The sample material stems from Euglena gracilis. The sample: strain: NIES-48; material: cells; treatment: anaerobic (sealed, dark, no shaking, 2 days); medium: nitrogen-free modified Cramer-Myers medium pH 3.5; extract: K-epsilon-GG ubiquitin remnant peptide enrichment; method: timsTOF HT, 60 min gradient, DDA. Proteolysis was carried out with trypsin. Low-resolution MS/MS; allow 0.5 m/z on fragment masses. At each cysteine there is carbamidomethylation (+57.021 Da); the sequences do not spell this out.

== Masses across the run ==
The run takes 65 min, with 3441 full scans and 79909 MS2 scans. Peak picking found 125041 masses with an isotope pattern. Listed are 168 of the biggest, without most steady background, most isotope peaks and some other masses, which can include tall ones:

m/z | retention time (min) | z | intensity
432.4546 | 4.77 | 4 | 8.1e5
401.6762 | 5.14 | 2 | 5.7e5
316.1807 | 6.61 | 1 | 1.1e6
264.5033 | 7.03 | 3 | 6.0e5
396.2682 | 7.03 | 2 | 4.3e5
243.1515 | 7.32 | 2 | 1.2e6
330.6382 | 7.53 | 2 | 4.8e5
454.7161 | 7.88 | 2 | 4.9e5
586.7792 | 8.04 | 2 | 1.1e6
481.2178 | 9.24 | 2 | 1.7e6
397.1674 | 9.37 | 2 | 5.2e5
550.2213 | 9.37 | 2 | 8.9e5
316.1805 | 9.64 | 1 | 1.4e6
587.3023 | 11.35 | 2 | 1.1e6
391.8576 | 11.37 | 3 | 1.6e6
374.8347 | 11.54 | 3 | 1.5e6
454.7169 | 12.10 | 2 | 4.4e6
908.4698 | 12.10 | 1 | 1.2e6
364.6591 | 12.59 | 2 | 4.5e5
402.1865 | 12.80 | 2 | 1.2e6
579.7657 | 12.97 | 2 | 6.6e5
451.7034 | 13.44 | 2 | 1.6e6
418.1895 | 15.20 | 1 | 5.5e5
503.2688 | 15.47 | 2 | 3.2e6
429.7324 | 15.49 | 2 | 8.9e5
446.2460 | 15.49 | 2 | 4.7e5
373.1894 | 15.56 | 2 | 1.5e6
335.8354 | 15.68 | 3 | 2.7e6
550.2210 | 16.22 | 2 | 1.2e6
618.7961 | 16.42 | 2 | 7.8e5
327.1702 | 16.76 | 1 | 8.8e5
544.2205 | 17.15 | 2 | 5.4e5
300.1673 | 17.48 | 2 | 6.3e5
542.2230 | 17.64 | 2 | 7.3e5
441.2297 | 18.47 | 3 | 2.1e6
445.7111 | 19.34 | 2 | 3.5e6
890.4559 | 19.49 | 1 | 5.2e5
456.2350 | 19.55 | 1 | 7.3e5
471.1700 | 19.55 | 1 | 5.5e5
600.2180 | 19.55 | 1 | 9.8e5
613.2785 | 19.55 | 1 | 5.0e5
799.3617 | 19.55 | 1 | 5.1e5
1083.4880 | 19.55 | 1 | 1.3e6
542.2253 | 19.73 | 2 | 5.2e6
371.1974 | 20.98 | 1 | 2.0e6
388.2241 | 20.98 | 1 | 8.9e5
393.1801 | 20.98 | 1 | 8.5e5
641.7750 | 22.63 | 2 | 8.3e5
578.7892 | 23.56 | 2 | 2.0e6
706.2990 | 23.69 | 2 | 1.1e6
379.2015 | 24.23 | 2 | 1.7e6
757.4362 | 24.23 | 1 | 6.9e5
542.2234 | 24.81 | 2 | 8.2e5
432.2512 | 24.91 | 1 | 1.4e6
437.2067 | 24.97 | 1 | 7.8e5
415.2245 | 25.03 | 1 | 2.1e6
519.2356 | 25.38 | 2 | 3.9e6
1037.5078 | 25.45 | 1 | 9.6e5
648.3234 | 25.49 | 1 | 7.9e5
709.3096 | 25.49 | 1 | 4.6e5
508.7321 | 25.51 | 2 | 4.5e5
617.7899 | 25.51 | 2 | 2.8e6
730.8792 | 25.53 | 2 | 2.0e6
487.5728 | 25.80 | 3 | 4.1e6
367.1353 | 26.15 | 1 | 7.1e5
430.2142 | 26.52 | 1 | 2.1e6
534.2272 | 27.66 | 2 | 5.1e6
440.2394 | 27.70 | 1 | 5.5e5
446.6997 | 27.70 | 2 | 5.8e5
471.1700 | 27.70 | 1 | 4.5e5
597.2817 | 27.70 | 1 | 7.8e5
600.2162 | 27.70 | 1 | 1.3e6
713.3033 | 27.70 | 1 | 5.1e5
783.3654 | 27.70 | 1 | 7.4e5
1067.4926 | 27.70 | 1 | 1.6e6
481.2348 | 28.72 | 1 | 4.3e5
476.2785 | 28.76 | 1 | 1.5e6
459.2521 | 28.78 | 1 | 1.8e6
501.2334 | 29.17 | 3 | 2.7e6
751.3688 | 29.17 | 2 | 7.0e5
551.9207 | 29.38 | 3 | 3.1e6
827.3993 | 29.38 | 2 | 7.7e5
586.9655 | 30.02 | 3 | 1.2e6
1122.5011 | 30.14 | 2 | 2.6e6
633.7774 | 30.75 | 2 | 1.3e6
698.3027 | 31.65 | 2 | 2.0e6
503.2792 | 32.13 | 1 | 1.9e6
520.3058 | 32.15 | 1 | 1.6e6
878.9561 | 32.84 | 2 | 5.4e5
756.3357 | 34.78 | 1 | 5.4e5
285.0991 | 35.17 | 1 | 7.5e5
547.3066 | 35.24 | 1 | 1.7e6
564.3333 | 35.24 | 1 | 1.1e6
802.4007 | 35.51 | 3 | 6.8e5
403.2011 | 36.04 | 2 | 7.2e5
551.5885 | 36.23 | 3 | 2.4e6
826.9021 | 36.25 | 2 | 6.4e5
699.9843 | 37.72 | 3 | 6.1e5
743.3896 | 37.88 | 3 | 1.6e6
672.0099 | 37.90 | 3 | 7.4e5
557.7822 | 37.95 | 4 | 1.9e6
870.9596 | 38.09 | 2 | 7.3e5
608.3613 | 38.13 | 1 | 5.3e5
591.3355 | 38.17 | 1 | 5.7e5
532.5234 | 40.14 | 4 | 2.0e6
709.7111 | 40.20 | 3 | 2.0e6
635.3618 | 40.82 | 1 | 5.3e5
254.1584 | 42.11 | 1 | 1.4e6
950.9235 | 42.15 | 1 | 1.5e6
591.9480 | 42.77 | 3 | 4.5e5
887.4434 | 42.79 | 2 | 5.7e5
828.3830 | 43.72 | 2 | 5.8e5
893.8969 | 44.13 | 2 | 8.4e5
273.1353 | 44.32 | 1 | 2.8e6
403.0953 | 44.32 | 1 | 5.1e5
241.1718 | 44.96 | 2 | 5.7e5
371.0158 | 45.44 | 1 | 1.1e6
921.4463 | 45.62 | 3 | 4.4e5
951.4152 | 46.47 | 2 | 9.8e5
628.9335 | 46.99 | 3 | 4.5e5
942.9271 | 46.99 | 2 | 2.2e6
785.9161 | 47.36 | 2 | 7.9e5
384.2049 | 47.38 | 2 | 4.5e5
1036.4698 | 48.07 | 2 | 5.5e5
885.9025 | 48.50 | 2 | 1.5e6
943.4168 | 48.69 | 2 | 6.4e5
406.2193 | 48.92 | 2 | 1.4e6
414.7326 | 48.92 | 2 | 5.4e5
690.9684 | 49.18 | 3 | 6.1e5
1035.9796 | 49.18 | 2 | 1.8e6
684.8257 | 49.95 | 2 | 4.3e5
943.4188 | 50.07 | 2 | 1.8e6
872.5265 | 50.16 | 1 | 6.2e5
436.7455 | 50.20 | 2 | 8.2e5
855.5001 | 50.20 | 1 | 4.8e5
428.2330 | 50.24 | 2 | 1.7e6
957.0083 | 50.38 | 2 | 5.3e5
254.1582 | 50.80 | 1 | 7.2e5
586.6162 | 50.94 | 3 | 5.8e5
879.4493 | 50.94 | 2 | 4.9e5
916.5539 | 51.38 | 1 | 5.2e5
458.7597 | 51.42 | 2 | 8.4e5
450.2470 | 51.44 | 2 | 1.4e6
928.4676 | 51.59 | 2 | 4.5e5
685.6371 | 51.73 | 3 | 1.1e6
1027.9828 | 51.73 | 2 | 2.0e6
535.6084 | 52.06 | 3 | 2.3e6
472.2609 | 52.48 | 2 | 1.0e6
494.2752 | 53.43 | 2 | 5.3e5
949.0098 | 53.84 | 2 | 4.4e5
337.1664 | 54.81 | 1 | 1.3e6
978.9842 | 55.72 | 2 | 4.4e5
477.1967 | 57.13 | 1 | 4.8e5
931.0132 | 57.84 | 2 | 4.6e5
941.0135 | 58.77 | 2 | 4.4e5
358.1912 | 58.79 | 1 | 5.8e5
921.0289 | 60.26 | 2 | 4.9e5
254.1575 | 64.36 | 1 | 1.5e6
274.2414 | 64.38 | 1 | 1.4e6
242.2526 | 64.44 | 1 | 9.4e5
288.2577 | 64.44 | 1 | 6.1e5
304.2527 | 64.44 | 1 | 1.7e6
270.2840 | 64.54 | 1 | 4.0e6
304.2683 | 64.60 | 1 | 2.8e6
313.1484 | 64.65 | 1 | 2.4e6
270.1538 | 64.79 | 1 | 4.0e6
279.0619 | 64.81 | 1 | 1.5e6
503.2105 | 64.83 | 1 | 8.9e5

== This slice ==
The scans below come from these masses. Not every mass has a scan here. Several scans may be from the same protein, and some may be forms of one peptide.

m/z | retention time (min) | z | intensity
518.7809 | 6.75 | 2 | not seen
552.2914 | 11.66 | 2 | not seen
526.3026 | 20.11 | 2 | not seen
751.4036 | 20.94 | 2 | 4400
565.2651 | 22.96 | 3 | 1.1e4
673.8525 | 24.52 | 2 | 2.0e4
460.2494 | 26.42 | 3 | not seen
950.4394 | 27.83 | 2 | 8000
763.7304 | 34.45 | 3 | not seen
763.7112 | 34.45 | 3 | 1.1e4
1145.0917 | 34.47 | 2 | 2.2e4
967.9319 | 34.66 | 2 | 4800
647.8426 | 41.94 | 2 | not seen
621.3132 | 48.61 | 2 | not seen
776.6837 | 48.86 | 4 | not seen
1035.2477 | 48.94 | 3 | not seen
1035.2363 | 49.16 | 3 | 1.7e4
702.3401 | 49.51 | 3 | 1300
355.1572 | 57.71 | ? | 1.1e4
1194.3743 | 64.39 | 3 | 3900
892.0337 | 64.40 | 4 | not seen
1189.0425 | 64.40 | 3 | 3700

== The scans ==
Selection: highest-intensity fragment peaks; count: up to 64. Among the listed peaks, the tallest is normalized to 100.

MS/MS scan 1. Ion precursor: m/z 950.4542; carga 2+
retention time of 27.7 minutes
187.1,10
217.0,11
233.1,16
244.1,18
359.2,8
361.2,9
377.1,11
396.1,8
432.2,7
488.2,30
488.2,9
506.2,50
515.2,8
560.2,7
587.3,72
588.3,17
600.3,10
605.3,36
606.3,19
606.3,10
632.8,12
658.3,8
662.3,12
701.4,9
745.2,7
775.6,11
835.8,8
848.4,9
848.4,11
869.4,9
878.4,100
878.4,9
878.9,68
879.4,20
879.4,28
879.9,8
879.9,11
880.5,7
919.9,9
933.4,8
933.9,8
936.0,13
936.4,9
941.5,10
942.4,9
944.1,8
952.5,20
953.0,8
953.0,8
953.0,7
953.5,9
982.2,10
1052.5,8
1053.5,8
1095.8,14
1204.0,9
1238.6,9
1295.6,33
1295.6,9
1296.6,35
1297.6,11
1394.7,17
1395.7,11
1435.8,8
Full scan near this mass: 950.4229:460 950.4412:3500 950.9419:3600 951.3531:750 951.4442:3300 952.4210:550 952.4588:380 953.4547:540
Interpreted peaks: [(244.1, "y2"), (359.2, "y3"), (377.1, "a4"), (488.2, "b5-18"), (506.2, "b5"), (587.3, "b6-18"), (588.3, "b6-18 13C"), (600.3, "y5"), (605.3, "b6"), (606.3, "b6 13C"), (662.3, "b7"), (701.4, "y6"), (848.4, "b9"), (869.4, "y16-18(2+)"), (878.4, "y16(2+)"), (941.5, "precursor-18(2+)"), (1052.5, "y9"), (1238.6, "y11"), (1295.6, "y12"), (1394.7, "y13"), (1395.7, "y13 13C")]
Best candidate: GSPYTVGGEYSTTLQDPK 0.99

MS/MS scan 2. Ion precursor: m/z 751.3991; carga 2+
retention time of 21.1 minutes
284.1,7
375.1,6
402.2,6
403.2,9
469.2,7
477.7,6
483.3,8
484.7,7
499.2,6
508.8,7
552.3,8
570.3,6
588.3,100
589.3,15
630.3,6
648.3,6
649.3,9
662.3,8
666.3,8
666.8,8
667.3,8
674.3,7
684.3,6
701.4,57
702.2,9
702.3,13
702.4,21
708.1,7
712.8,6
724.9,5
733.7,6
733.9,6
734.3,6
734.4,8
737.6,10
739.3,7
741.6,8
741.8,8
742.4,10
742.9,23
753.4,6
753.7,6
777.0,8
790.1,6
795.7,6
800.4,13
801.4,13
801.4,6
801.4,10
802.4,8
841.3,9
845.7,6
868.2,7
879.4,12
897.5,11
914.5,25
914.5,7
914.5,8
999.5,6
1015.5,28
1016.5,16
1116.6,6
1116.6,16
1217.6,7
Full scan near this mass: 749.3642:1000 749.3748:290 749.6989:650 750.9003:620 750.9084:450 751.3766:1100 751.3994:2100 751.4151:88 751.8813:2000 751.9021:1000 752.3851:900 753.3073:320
Interpreted peaks: [(403.2, "y3"), (469.2, "b5-18"), (588.3, "y5 or b6"), (666.3, "y12(2+)"), (701.4, "y6"), (742.4, "precursor-18(2+)"), (800.4, "y7"), (801.4, "b8"), (897.5, "b9-17 or y8-17"), (914.5, "y8 or b9"), (1015.5, "y9"), (1016.5, "y9 13C"), (1116.6, "y10"), (1217.6, "y11")]
Best candidate: VANTTTNVIGQEVR 0.99

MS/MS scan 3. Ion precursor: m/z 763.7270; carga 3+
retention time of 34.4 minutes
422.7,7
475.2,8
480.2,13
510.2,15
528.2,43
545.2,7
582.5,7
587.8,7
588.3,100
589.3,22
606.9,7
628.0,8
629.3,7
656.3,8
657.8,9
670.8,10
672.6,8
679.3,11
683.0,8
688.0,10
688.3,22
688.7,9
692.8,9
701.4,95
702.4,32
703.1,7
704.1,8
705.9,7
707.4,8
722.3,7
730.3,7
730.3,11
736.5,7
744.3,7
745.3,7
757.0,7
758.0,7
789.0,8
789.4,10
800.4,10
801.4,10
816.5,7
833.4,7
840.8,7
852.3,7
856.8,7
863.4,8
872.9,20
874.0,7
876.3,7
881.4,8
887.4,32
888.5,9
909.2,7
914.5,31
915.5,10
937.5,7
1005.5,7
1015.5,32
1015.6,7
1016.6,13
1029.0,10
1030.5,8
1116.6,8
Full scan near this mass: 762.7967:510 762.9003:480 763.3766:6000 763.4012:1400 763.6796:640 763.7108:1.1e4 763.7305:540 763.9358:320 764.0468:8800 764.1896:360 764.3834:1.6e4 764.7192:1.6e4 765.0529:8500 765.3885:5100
Relative to scan 2, the neutral mass is about 787.38 Da heavier. The peaks in common include that scan's y6, y7, y9 and y10.
Interpreted peaks: [(510.2, "b5-18"), (528.2, "b5"), (588.3, "y5"), (589.3, "y5 13C"), (679.3, "b13-18(2+)"), (688.3, "b13(2+)"), (692.8, "y13-18(2+)"), (701.4, "y6"), (702.4, "y6 13C"), (800.4, "y7"), (881.4, "y16(2+)"), (887.4, "b8"), (888.5, "b8 13C"), (914.5, "y8"), (915.5, "y8 13C"), (1015.5, "y9"), (1029.0, "y19-18(2+)"), (1116.6, "y10")]
Best candidate: TIQGQPYVANTTTNVIGQEVR 0.90

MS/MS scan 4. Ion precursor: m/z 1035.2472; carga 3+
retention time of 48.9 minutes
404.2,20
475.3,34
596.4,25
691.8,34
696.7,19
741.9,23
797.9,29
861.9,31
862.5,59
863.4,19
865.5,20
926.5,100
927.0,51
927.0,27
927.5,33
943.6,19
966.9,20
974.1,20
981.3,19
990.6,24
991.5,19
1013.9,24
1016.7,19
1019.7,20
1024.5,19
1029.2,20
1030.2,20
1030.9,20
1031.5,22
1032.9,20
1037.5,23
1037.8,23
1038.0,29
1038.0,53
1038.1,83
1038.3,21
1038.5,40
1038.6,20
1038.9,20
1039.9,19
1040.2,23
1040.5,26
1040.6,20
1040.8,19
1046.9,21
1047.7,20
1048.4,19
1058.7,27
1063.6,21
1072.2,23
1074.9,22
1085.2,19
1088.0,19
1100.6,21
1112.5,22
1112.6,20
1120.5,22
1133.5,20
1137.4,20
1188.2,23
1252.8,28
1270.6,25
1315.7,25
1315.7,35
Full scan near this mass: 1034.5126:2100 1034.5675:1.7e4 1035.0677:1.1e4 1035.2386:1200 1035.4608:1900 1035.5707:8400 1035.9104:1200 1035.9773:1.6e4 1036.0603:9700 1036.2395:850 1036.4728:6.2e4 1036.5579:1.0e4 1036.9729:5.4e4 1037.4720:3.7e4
Interpreted peaks: [(475.3, "y4"), (691.8, "b12(2+) or y12(2+)"), (861.9, "b15(2+) or y15(2+)"), (926.5, "b16(2+) or y16(2+)"), (943.6, "y8"), (1024.5, "y18(2+) or b18(2+)"), (1038.6, "b9-18 or y9-18"), (1072.2, "b19-18(2+)"), (1252.8, "y11 or b11"), (1315.7, "b23(2+)")]
Best candidate: VEHVQHVVQPVEVIEEPVIQQIVTINK 0.90

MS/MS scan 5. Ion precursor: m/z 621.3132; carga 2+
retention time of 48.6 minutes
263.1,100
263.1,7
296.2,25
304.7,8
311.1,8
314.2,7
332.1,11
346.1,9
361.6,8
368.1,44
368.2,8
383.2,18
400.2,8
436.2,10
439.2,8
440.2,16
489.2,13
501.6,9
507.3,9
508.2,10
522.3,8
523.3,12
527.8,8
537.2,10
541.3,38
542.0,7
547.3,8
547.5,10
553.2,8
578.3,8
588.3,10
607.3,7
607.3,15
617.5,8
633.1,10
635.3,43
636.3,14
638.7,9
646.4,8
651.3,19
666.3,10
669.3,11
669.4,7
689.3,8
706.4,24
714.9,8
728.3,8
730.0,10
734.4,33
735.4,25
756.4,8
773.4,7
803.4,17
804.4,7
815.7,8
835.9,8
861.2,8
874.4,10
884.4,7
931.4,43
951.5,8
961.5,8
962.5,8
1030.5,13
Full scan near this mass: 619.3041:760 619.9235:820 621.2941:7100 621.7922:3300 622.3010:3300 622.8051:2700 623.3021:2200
Interpreted peaks: [(263.1, "y2"), (311.1, "b2"), (332.1, "y3-18"), (368.1, "b3"), (439.2, "b4"), (508.2, "y5"), (607.3, "y6"), (635.3, "b6"), (636.3, "b6 13C"), (706.4, "y7"), (734.4, "b7"), (803.4, "y8"), (804.4, "y8 13C"), (874.4, "y9 or b9-18"), (931.4, "y10"), (951.5, "a10"), (961.5, "b10-18")]
Best candidate: FYGAPVVSASPF 0.99

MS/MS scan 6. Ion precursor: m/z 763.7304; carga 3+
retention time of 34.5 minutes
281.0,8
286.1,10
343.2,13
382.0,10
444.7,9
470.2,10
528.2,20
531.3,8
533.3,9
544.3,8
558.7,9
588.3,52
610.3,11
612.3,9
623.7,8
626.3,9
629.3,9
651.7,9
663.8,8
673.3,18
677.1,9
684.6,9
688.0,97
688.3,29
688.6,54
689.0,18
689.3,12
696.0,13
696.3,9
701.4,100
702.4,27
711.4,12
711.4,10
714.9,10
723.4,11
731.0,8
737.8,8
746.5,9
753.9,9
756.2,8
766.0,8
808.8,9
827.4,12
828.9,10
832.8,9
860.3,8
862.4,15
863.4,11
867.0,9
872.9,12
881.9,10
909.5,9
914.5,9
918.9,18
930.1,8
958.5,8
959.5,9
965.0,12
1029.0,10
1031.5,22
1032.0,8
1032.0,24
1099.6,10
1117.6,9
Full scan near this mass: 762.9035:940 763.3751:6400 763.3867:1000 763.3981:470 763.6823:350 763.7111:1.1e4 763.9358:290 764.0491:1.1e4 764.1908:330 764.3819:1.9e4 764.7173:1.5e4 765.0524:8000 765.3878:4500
Same precursor as scan 3 and at about the same time. Recurring here: that scan's b5, b13(2+), y5, y6 and y8.
Interpreted peaks: [(343.2, "b3"), (528.2, "b5"), (531.3, "y4"), (558.7, "y10(2+)"), (588.3, "y5"), (688.0, "b13(2+)"), (701.4, "y6"), (702.4, "y6 13C"), (832.8, "y15(2+)"), (914.5, "y8"), (958.5, "b9")]
Best candidate: TIQGQPYVANTTTNVIGQEVR 0.90

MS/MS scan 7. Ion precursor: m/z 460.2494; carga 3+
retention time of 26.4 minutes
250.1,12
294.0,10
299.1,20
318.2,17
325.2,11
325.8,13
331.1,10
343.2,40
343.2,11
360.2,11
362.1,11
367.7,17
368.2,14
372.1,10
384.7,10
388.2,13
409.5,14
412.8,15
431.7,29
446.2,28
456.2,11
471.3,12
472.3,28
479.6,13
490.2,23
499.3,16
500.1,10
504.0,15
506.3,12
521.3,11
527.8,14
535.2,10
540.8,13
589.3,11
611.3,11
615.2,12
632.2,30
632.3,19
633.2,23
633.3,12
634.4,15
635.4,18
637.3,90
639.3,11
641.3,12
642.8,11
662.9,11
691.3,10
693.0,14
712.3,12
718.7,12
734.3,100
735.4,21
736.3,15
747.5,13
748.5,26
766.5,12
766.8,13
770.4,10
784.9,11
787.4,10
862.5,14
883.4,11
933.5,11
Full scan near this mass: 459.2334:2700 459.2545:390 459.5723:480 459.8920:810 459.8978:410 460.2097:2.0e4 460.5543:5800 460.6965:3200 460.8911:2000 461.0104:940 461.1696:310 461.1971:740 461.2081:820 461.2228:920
Interpreted peaks: [(299.1, "b3"), (325.2, "y3-18"), (343.2, "y3"), (431.7, "y7(2+)"), (446.2, "b4"), (471.3, "y4"), (499.3, "b5-18"), (540.8, "y9(2+)"), (632.2, "b6"), (634.4, "y5"), (641.3, "y11(2+)"), (747.5, "y6"), (862.5, "y7"), (933.5, "y8")]
Best candidate: PSNFADLYKPVK 0.99

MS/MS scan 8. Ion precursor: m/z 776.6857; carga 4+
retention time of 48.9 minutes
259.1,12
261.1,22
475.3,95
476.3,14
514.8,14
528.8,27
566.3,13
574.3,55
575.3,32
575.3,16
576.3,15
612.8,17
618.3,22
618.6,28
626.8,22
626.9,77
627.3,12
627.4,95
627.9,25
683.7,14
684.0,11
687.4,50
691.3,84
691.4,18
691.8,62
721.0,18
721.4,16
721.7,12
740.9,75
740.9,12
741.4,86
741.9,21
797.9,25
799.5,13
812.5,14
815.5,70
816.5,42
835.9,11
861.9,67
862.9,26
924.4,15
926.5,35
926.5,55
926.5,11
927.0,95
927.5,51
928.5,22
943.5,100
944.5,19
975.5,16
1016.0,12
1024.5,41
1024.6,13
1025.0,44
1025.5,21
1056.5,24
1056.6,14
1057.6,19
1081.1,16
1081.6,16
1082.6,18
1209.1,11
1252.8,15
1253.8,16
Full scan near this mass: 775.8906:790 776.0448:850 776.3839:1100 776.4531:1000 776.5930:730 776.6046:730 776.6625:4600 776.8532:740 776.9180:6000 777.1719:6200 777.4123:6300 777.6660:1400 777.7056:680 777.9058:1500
Interpreted peaks: [(261.1, "y2"), (475.3, "y4"), (476.3, "y4 13C"), (528.8, "b9(2+) or y9(2+)"), (574.3, "y5"), (626.8, "b11(2+) or y11(2+)"), (683.7, "b18(3+)"), (687.4, "y6"), (691.3, "b12(2+) or y12(2+)"), (721.4, "b19(3+)"), (741.4, "b13(2+)"), (797.9, "b14(2+)"), (812.5, "y14(2+) or b7-17"), (815.5, "y7"), (816.5, "y7 13C"), (861.9, "y15(2+) or b15(2+)"), (926.5, "y16(2+) or b16(2+)"), (943.5, "y8"), (944.5, "y8 13C"), (1024.5, "y18(2+) or b18(2+)"), (1056.6, "y9"), (1081.1, "b19(2+)"), (1209.1, "b21(2+)"), (1252.8, "y11")]
Best candidate: VEHVQHVVQPVEVIEEPVIQQIVTINK 0.99

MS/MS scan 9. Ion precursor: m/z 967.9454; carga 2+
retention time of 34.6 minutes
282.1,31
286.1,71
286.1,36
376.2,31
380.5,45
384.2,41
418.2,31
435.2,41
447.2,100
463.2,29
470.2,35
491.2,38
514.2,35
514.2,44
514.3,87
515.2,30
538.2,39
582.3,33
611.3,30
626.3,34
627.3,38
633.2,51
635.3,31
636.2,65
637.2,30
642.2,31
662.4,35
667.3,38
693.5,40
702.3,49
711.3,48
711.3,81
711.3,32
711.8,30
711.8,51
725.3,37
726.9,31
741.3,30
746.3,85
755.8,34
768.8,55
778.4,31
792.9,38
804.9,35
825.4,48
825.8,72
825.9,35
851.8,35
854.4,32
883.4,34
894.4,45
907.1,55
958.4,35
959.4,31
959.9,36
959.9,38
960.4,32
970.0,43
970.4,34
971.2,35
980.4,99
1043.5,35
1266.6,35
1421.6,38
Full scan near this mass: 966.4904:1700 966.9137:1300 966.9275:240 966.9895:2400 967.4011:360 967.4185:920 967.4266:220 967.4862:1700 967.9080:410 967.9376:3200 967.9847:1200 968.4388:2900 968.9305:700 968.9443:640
Interpreted peaks: [(286.1, "b2"), (376.2, "y3"), (447.2, "y4"), (514.3, "b4"), (515.2, "b4 13C"), (611.3, "b5"), (711.3, "y13(2+)"), (725.3, "b6"), (768.8, "y14(2+)"), (778.4, "y7"), (825.4, "y15(2+)"), (854.4, "b7"), (980.4, "y9"), (1421.6, "y13")]
Best candidate: VWLDPNETSDIAM[Oxidation]ANSR 0.99

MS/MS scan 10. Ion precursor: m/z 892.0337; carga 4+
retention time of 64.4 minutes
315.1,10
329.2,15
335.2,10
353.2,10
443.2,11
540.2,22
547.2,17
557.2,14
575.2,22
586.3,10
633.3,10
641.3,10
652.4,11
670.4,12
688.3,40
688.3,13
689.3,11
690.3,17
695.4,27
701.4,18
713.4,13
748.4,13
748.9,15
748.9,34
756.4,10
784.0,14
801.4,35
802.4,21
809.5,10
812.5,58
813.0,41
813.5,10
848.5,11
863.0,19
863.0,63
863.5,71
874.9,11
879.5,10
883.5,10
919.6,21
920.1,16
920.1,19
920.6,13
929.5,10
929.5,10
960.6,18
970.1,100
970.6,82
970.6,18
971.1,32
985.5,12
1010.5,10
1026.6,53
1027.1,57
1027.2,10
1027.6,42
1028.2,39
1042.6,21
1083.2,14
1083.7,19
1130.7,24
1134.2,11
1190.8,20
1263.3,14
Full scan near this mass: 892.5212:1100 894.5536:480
Interpreted peaks: [(315.1, "b3-18"), (547.2, "a5"), (557.2, "b5-18"), (575.2, "b5"), (670.4, "b6-18"), (688.3, "b6"), (784.0, "y14(2+)"), (801.4, "b7"), (802.4, "b7 13C"), (812.5, "y15(2+)"), (863.5, "y16(2+)"), (919.6, "y17(2+)"), (929.5, "b8"), (960.6, "y8"), (970.1, "y18(2+)"), (1027.1, "y19(2+)"), (1042.6, "b9"), (1083.7, "y20(2+)"), (1130.7, "y10"), (1134.2, "y21(2+)")]
Best candidate: MNSELLIQLGSLTLITLTGPLIIGIIFIRKGNL 0.90

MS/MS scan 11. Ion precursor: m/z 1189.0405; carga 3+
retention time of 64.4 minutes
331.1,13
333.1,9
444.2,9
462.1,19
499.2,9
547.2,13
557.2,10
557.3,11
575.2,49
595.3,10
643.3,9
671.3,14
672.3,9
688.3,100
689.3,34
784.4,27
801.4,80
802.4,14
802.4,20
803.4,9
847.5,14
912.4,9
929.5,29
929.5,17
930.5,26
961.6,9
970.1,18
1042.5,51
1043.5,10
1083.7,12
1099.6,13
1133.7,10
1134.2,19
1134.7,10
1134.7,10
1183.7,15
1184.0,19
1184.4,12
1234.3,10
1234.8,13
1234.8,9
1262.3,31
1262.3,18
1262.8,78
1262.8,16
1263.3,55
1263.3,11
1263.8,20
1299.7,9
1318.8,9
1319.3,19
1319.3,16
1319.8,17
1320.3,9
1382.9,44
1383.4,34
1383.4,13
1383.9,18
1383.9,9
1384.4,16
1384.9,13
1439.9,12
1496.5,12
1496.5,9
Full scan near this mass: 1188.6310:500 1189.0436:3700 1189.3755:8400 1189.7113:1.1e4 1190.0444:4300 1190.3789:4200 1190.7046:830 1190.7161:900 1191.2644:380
The same neutral mass as scan 10, at another charge and at about the same time. Shared peaks include that scan's b5, b6, b7, b8, b9, y18(2+), y20(2+) and y21(2+).
Interpreted peaks: [(333.1, "b3"), (444.2, "b4-18"), (462.1, "b4"), (547.2, "a5"), (557.3, "b5-18"), (575.2, "b5"), (671.3, "b6-17"), (688.3, "b6"), (689.3, "b6 13C"), (784.4, "b7-17"), (801.4, "b7"), (802.4, "b7 13C"), (847.5, "y7"), (912.4, "b8-17"), (929.5, "b8"), (970.1, "y18(2+)"), (1042.5, "b9"), (1043.5, "b9 13C"), (1083.7, "y20(2+)"), (1099.6, "b10"), (1134.2, "y21(2+)"), (1234.3, "y23(2+)"), (1262.8, "y24(2+)"), (1299.7, "b12"), (1318.8, "y25(2+)"), (1382.9, "y26(2+)")]
Best candidate: MNSELLIQLGSLTLITLTGPLIIGIIFIRKGNL 0.90

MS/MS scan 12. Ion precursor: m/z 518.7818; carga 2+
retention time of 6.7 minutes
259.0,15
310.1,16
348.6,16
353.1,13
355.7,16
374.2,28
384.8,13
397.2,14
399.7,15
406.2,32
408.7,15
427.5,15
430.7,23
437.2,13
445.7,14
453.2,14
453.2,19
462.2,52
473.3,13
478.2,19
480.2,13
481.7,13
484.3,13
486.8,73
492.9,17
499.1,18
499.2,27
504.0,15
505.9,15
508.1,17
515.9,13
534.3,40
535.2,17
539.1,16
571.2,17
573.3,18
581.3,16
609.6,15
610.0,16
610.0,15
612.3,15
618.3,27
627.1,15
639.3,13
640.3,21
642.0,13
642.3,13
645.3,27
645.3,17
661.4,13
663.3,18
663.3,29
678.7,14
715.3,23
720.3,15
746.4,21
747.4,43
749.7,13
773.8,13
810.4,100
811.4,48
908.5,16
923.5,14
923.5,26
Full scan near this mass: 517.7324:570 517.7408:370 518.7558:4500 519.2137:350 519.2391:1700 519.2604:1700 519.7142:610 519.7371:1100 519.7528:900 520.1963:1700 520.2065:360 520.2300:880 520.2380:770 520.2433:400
Interpreted peaks: [(374.2, "b3"), (397.2, "y3"), (406.2, "y6(2+)"), (462.2, "y7(2+)"), (534.3, "y4"), (535.2, "y4 13C"), (640.3, "b5"), (645.3, "y5-18"), (663.3, "y5"), (810.4, "y6"), (811.4, "y6 13C"), (923.5, "y7")]
Best candidate: LLM[Oxidation]EHIHK 0.85

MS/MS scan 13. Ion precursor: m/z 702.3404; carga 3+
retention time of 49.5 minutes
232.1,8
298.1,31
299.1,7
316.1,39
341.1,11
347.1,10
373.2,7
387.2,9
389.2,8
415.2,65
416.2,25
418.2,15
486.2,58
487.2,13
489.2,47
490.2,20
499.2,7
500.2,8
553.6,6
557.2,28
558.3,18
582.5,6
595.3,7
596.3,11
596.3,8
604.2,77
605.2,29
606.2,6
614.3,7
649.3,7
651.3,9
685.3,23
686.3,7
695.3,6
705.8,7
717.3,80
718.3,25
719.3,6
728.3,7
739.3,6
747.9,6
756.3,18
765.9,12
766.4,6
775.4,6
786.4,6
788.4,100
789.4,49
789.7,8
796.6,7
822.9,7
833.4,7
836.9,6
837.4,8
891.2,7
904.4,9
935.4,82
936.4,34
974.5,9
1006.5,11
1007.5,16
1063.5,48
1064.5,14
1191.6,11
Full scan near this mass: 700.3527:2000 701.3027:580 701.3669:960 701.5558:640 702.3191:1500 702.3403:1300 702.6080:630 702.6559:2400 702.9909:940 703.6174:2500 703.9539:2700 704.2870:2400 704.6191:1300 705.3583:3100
Interpreted peaks: [(232.1, "y2"), (298.1, "b2-18"), (316.1, "b2"), (347.1, "y3"), (387.2, "a3"), (415.2, "b3"), (416.2, "b3 13C"), (418.2, "y4"), (486.2, "b4"), (487.2, "b4 13C"), (489.2, "y5"), (490.2, "y5 13C"), (557.2, "b5"), (596.3, "y12(2+)"), (604.2, "y6"), (605.2, "y6 13C"), (685.3, "b6"), (686.3, "b6 13C"), (717.3, "y7"), (718.3, "y7 13C"), (765.9, "y15-18(2+)"), (775.4, "y15(2+)"), (786.4, "b7"), (788.4, "y8"), (789.4, "y8 13C"), (836.9, "y17-18(2+)"), (935.4, "y9"), (936.4, "y9 13C"), (1006.5, "y10"), (1063.5, "y11"), (1064.5, "y11 13C"), (1191.6, "y12")]
Best candidate: [Acetyl]-SWVAAQTQQGAFALDAADGR 0.99

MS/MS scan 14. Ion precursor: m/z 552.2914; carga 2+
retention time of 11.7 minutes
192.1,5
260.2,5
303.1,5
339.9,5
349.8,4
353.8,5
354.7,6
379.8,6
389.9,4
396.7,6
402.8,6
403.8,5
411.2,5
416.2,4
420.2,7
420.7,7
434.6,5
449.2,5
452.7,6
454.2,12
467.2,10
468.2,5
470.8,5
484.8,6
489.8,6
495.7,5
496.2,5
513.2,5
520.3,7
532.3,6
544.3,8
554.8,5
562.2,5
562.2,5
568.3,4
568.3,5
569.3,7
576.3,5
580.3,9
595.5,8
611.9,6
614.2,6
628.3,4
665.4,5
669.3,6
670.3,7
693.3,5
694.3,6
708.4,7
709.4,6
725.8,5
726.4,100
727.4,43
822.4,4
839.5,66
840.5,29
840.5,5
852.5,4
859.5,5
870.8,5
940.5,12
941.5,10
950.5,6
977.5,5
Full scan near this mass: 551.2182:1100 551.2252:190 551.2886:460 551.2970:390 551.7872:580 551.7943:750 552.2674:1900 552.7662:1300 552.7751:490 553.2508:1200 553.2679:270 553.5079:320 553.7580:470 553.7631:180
Interpreted peaks: [(260.2, "y2"), (454.2, "y4"), (544.3, "precursor-17(2+)"), (568.3, "y5"), (669.3, "y6"), (708.4, "y7-18"), (726.4, "y7"), (727.4, "y7 13C"), (822.4, "y8-17"), (839.5, "y8"), (840.5, "y8 13C"), (940.5, "y9")]
Best candidate: YTIGTNGHLK 0.99

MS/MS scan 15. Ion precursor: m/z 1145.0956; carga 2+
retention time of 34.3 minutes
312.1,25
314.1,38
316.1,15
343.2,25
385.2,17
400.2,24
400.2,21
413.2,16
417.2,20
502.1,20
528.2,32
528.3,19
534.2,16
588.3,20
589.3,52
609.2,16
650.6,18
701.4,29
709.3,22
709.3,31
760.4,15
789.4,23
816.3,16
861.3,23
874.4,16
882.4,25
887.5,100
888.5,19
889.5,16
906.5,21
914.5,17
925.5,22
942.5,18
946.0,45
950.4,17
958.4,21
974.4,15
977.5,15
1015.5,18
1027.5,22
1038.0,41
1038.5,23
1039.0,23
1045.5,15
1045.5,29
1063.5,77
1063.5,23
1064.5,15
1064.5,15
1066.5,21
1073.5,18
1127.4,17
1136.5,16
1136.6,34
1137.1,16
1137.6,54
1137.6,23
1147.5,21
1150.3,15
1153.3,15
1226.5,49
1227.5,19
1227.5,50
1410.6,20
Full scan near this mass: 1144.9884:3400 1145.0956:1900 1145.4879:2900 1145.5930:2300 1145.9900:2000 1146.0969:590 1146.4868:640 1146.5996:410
Same neutral mass as scan 6, at another charge and at about the same time. Recurring here: scan 6's b3, b5, b9, y5, y6 and y8.
Interpreted peaks: [(343.2, "b3"), (385.2, "y3-18"), (400.2, "b4"), (528.2, "b5"), (588.3, "y5"), (701.4, "y6"), (760.4, "a7"), (887.5, "b8"), (888.5, "b8 13C"), (914.5, "y8"), (946.0, "y17(2+)"), (958.4, "b9"), (1015.5, "y9"), (1038.0, "y19(2+)")]
Best candidate: TIQGQPYVANTTTNVIGQEVR 0.99

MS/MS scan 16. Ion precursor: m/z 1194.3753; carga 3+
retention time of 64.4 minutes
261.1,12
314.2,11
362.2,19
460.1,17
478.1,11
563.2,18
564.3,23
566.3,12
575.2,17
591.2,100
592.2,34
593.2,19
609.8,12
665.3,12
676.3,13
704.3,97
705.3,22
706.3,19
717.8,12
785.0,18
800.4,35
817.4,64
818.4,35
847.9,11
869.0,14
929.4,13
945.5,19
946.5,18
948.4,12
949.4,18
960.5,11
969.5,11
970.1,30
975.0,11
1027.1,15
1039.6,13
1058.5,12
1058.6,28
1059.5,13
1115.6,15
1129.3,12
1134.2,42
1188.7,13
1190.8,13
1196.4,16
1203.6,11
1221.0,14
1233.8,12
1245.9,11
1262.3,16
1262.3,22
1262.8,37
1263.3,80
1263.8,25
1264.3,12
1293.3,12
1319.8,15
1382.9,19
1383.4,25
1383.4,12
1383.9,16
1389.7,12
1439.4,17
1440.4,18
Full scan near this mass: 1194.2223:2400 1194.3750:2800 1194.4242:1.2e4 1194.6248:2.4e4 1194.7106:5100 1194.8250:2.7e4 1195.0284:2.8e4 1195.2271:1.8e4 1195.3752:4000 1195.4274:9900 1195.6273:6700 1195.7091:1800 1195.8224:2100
Relative to scan 10, this peptide measures about 16.00 Da heavier. Shared peaks include that scan's y8, y18(2+), y19(2+) and y21(2+). Shifted by that mass: scan 10's b5 to 591.2, b6 to 704.3, b7 to 817.4, b8 to 945.5, b9 to 1058.6.
Interpreted peaks: [(460.1, "b4-18"), (478.1, "b4"), (563.2, "a5"), (591.2, "b5"), (592.2, "b5 13C"), (676.3, "a6"), (704.3, "b6"), (705.3, "b6 13C"), (800.4, "b7-17"), (817.4, "b7"), (818.4, "b7 13C"), (945.5, "b8"), (960.5, "y8"), (970.1, "y18(2+)"), (1027.1, "y19(2+)"), (1058.6, "b9"), (1059.5, "b9 13C"), (1115.6, "b10"), (1134.2, "y21(2+)"), (1233.8, "y23(2+)"), (1245.9, "b24-18(2+)"), (1262.8, "y24(2+)"), (1383.4, "y26(2+)"), (1439.4, "y27(2+)")]
Best candidate: M[Oxidation]NSELLIQLGSLTLITLTGPLIIGIIFIRKGNL 0.90

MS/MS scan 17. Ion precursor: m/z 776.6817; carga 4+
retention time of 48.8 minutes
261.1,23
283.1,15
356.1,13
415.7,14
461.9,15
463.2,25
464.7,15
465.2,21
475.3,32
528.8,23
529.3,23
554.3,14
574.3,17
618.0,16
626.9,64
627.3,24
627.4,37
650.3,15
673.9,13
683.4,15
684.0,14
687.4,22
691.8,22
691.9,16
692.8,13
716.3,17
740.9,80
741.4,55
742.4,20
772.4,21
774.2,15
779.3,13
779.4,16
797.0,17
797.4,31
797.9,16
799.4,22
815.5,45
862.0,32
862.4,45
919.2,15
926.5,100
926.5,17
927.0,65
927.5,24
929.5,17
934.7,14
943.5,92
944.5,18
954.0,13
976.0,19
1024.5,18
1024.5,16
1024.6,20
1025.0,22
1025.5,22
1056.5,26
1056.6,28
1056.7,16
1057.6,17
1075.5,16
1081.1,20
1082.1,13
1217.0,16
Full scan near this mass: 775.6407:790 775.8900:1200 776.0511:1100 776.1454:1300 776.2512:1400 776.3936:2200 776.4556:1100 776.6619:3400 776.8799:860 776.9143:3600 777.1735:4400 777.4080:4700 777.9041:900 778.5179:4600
The same precursor as scan 8 and at about the same time. The peaks in common include that scan's b19(2+), y2, y4, y5, y6, y7, y8 and y9.
Interpreted peaks: [(261.1, "y2"), (464.7, "b8(2+)"), (465.2, "b4"), (475.3, "y4"), (528.8, "b9(2+) or y9(2+)"), (574.3, "y5"), (626.9, "b11(2+) or y11(2+)"), (687.4, "y6"), (740.9, "b13(2+)"), (772.4, "precursor-18(4+)"), (797.4, "b14(2+)"), (815.5, "y7"), (862.0, "y15(2+) or b15(2+)"), (926.5, "y16(2+) or b16(2+)"), (943.5, "y8"), (944.5, "y8 13C"), (976.0, "y17(2+)"), (1024.5, "b18(2+) or y18(2+)"), (1056.6, "y9"), (1081.1, "b19(2+)")]
Best candidate: VEHVQHVVQPVEVIEEPVIQQIVTINK 0.99

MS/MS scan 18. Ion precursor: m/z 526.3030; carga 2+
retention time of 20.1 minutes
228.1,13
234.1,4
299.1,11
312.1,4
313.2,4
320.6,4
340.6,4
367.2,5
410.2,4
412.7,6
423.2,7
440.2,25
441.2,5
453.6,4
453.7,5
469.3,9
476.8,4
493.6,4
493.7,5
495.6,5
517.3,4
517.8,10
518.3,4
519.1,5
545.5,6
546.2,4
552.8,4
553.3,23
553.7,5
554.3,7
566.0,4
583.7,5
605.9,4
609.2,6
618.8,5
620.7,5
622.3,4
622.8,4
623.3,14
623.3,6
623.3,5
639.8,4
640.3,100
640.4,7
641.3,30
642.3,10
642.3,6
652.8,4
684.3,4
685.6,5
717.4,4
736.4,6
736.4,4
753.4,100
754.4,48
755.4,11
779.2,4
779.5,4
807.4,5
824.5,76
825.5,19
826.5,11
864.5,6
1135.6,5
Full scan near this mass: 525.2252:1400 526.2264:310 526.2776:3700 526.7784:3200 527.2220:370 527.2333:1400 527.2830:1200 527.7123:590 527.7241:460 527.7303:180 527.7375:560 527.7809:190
Interpreted peaks: [(228.1, "b3"), (299.1, "b4"), (312.1, "y2"), (320.6, "y5(2+)"), (412.7, "y7(2+)"), (423.2, "y3-17"), (440.2, "y3"), (441.2, "y3 13C"), (469.3, "y8(2+)"), (517.3, "precursor-18(2+)"), (553.3, "y4"), (622.3, "y5-18"), (623.3, "y5-17"), (640.3, "y5"), (736.4, "y6-17"), (753.4, "y6"), (754.4, "y6 13C"), (807.4, "y7-17"), (824.5, "y7"), (825.5, "y7 13C")]
Best candidate: GGLALSLQHR 0.99

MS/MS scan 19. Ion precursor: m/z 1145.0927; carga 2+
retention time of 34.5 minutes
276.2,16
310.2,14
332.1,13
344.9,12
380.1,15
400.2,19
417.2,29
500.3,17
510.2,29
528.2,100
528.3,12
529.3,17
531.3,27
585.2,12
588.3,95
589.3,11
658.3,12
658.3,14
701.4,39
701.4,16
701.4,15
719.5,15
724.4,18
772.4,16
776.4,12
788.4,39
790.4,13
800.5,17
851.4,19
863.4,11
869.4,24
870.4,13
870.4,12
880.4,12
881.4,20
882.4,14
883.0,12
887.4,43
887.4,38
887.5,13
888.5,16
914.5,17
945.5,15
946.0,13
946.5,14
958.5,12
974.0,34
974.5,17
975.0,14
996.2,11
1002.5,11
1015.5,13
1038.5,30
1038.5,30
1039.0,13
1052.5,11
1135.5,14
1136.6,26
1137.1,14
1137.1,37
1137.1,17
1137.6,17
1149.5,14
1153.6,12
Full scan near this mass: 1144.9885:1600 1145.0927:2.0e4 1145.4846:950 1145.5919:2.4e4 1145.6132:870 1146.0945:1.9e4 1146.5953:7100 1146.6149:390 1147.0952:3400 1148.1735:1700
The same neutral mass as scan 6, in a different charge state and at about the same time. Recurring here: scan 6's b5, b9, y4, y5, y6 and y8.
Interpreted peaks: [(400.2, "b4"), (500.3, "a5"), (510.2, "b5-18"), (528.2, "b5"), (531.3, "y4"), (588.3, "y5"), (589.3, "y5 13C"), (701.4, "y6"), (788.4, "b7"), (800.5, "y7"), (869.4, "b8-18"), (881.4, "y16(2+)"), (887.4, "b8"), (914.5, "y8"), (945.5, "y17(2+)"), (958.5, "b9"), (974.0, "y18(2+)"), (1015.5, "y9")]
Best candidate: TIQGQPYVANTTTNVIGQEVR 0.99

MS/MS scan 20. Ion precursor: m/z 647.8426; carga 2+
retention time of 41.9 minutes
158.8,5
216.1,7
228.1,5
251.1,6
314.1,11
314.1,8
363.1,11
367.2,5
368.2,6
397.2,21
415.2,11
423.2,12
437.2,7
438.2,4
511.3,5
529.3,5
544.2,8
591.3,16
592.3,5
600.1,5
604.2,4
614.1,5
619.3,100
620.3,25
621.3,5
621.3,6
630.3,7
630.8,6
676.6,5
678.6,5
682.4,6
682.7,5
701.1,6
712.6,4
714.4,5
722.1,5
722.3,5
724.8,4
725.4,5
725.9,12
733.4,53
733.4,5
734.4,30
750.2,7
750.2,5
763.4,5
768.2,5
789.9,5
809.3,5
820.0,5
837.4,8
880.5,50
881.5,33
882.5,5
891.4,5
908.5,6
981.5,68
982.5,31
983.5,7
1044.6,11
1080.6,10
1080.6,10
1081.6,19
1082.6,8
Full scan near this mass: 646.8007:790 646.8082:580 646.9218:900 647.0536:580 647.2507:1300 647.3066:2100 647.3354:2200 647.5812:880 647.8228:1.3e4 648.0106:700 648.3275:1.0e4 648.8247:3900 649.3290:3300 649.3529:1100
Interpreted peaks: [(314.1, "b3"), (367.2, "y6(2+)"), (397.2, "b4-18"), (415.2, "b4"), (423.2, "y3"), (544.2, "b5-18"), (619.3, "y5"), (620.3, "y5 13C"), (733.4, "y6"), (880.5, "y7"), (881.5, "y7 13C"), (981.5, "y8"), (982.5, "y8 13C"), (1080.6, "y9")]
Best candidate: DVVTFNPVFTR 0.99

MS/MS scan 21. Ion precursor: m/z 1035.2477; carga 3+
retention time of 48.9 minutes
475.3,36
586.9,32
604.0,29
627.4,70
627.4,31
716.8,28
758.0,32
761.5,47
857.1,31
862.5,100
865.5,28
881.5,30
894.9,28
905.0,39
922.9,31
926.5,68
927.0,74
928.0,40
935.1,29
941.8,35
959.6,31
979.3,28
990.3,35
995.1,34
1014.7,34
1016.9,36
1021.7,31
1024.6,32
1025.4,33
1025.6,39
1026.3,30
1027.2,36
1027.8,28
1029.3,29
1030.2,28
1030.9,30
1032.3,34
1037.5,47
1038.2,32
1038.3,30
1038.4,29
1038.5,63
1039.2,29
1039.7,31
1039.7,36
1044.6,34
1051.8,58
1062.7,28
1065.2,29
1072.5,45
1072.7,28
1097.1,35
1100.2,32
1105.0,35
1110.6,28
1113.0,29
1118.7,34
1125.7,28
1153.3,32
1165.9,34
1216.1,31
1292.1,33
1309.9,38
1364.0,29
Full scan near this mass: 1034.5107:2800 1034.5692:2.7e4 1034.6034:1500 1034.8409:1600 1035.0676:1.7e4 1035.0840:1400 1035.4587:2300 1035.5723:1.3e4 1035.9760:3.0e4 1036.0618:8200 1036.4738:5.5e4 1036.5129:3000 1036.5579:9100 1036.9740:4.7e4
Interpreted peaks: [(475.3, "y4"), (862.5, "y15(2+) or b15(2+)"), (926.5, "b16(2+) or y16(2+)"), (1024.6, "y18(2+) or b18(2+)"), (1029.3, "precursor-18(3+)")]
Best candidate: VEHVQHVVQPVEVIEEPVIQQIVTINK 0.60

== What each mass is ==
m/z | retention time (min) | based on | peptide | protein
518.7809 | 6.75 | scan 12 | LLM[Oxidation]EHIHK | 60S large subunit ribosomal protein eL19 (A0A7L5NU81)
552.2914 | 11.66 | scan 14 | YTIGTNGHLK | Porin-like protein (Q9FPM7)
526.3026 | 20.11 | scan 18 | GGLALSLQHR | Porin-like protein (Q9FPM7)
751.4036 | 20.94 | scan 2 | VANTTTNVIGQEVR | Cytoskeletal protein (Q39721)
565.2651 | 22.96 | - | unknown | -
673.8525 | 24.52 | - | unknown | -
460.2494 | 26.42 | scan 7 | PSNFADLYKPVK | Porin-like protein (Q9FPM7)
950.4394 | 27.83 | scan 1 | GSPYTVGGEYSTTLQDPK | Porin-like protein (Q9FPM7)
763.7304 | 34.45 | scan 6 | TIQGQPYVANTTTNVIGQEVR | Cytoskeletal protein (Q39721)
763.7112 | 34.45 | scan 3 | TIQGQPYVANTTTNVIGQEVR | Cytoskeletal protein (Q39721)
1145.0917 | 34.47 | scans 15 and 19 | TIQGQPYVANTTTNVIGQEVR | Cytoskeletal protein (Q39721)
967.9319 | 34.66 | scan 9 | VWLDPNETSDIAM[Oxidation]ANSR | 60S large subunit ribosomal protein eL19 (A0A7L5NU81)
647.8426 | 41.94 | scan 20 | DVVTFNPVFTR | Porin-like protein (Q9FPM7)
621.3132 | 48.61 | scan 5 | FYGAPVVSASPF | Cytoskeletal protein (Q39721)
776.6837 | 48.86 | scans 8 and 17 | VEHVQHVVQPVEVIEEPVIQQIVTINK | Cytoskeletal protein (Q39721)
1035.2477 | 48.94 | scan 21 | VEHVQHVVQPVEVIEEPVIQQIVTINK (uncertain) | Cytoskeletal protein (Q39721), if the peptide is right
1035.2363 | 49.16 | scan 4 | VEHVQHVVQPVEVIEEPVIQQIVTINK | Cytoskeletal protein (Q39721)
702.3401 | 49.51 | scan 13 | [Acetyl]-SWVAAQTQQGAFALDAADGR | Cytoskeletal protein (Q39721)
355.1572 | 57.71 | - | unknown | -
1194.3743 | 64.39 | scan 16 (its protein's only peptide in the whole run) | M[Oxidation]NSELLIQLGSLTLITLTGPLIIGIIFIRKGNL | psb30 (rests on one peptide)
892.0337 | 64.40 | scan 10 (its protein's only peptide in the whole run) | MNSELLIQLGSLTLITLTGPLIIGIIFIRKGNL | psb30 (rests on one peptide)
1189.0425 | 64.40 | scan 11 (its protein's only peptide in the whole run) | MNSELLIQLGSLTLITLTGPLIIGIIFIRKGNL | psb30 (rests on one peptide)

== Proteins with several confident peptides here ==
- Scans 1, 7, 14, 18 and 20: 5 peptides of Porin-like protein (Q9FPM7, Euglena gracilis). These scans cover residues 2-13, 33-43, 71-80, 205-222 and 248-257 of its 290 residues.
- Scans 2, 3, 4, 5, 6, 8, 13, 15, 17 and 19: 5 peptides of Cytoskeletal protein (Q39721, Euglena gracilis). These scans cover residues 2-21, 525-551, 553-573 and 639-650 of its 650 residues. Scan 21 may belong here too.
- Scans 9 and 12: 2 peptides of 60S large subunit ribosomal protein eL19 (A0A7L5NU81, Euglena gracilis). These scans cover residues 23-39 and 138-145 of its 250 residues.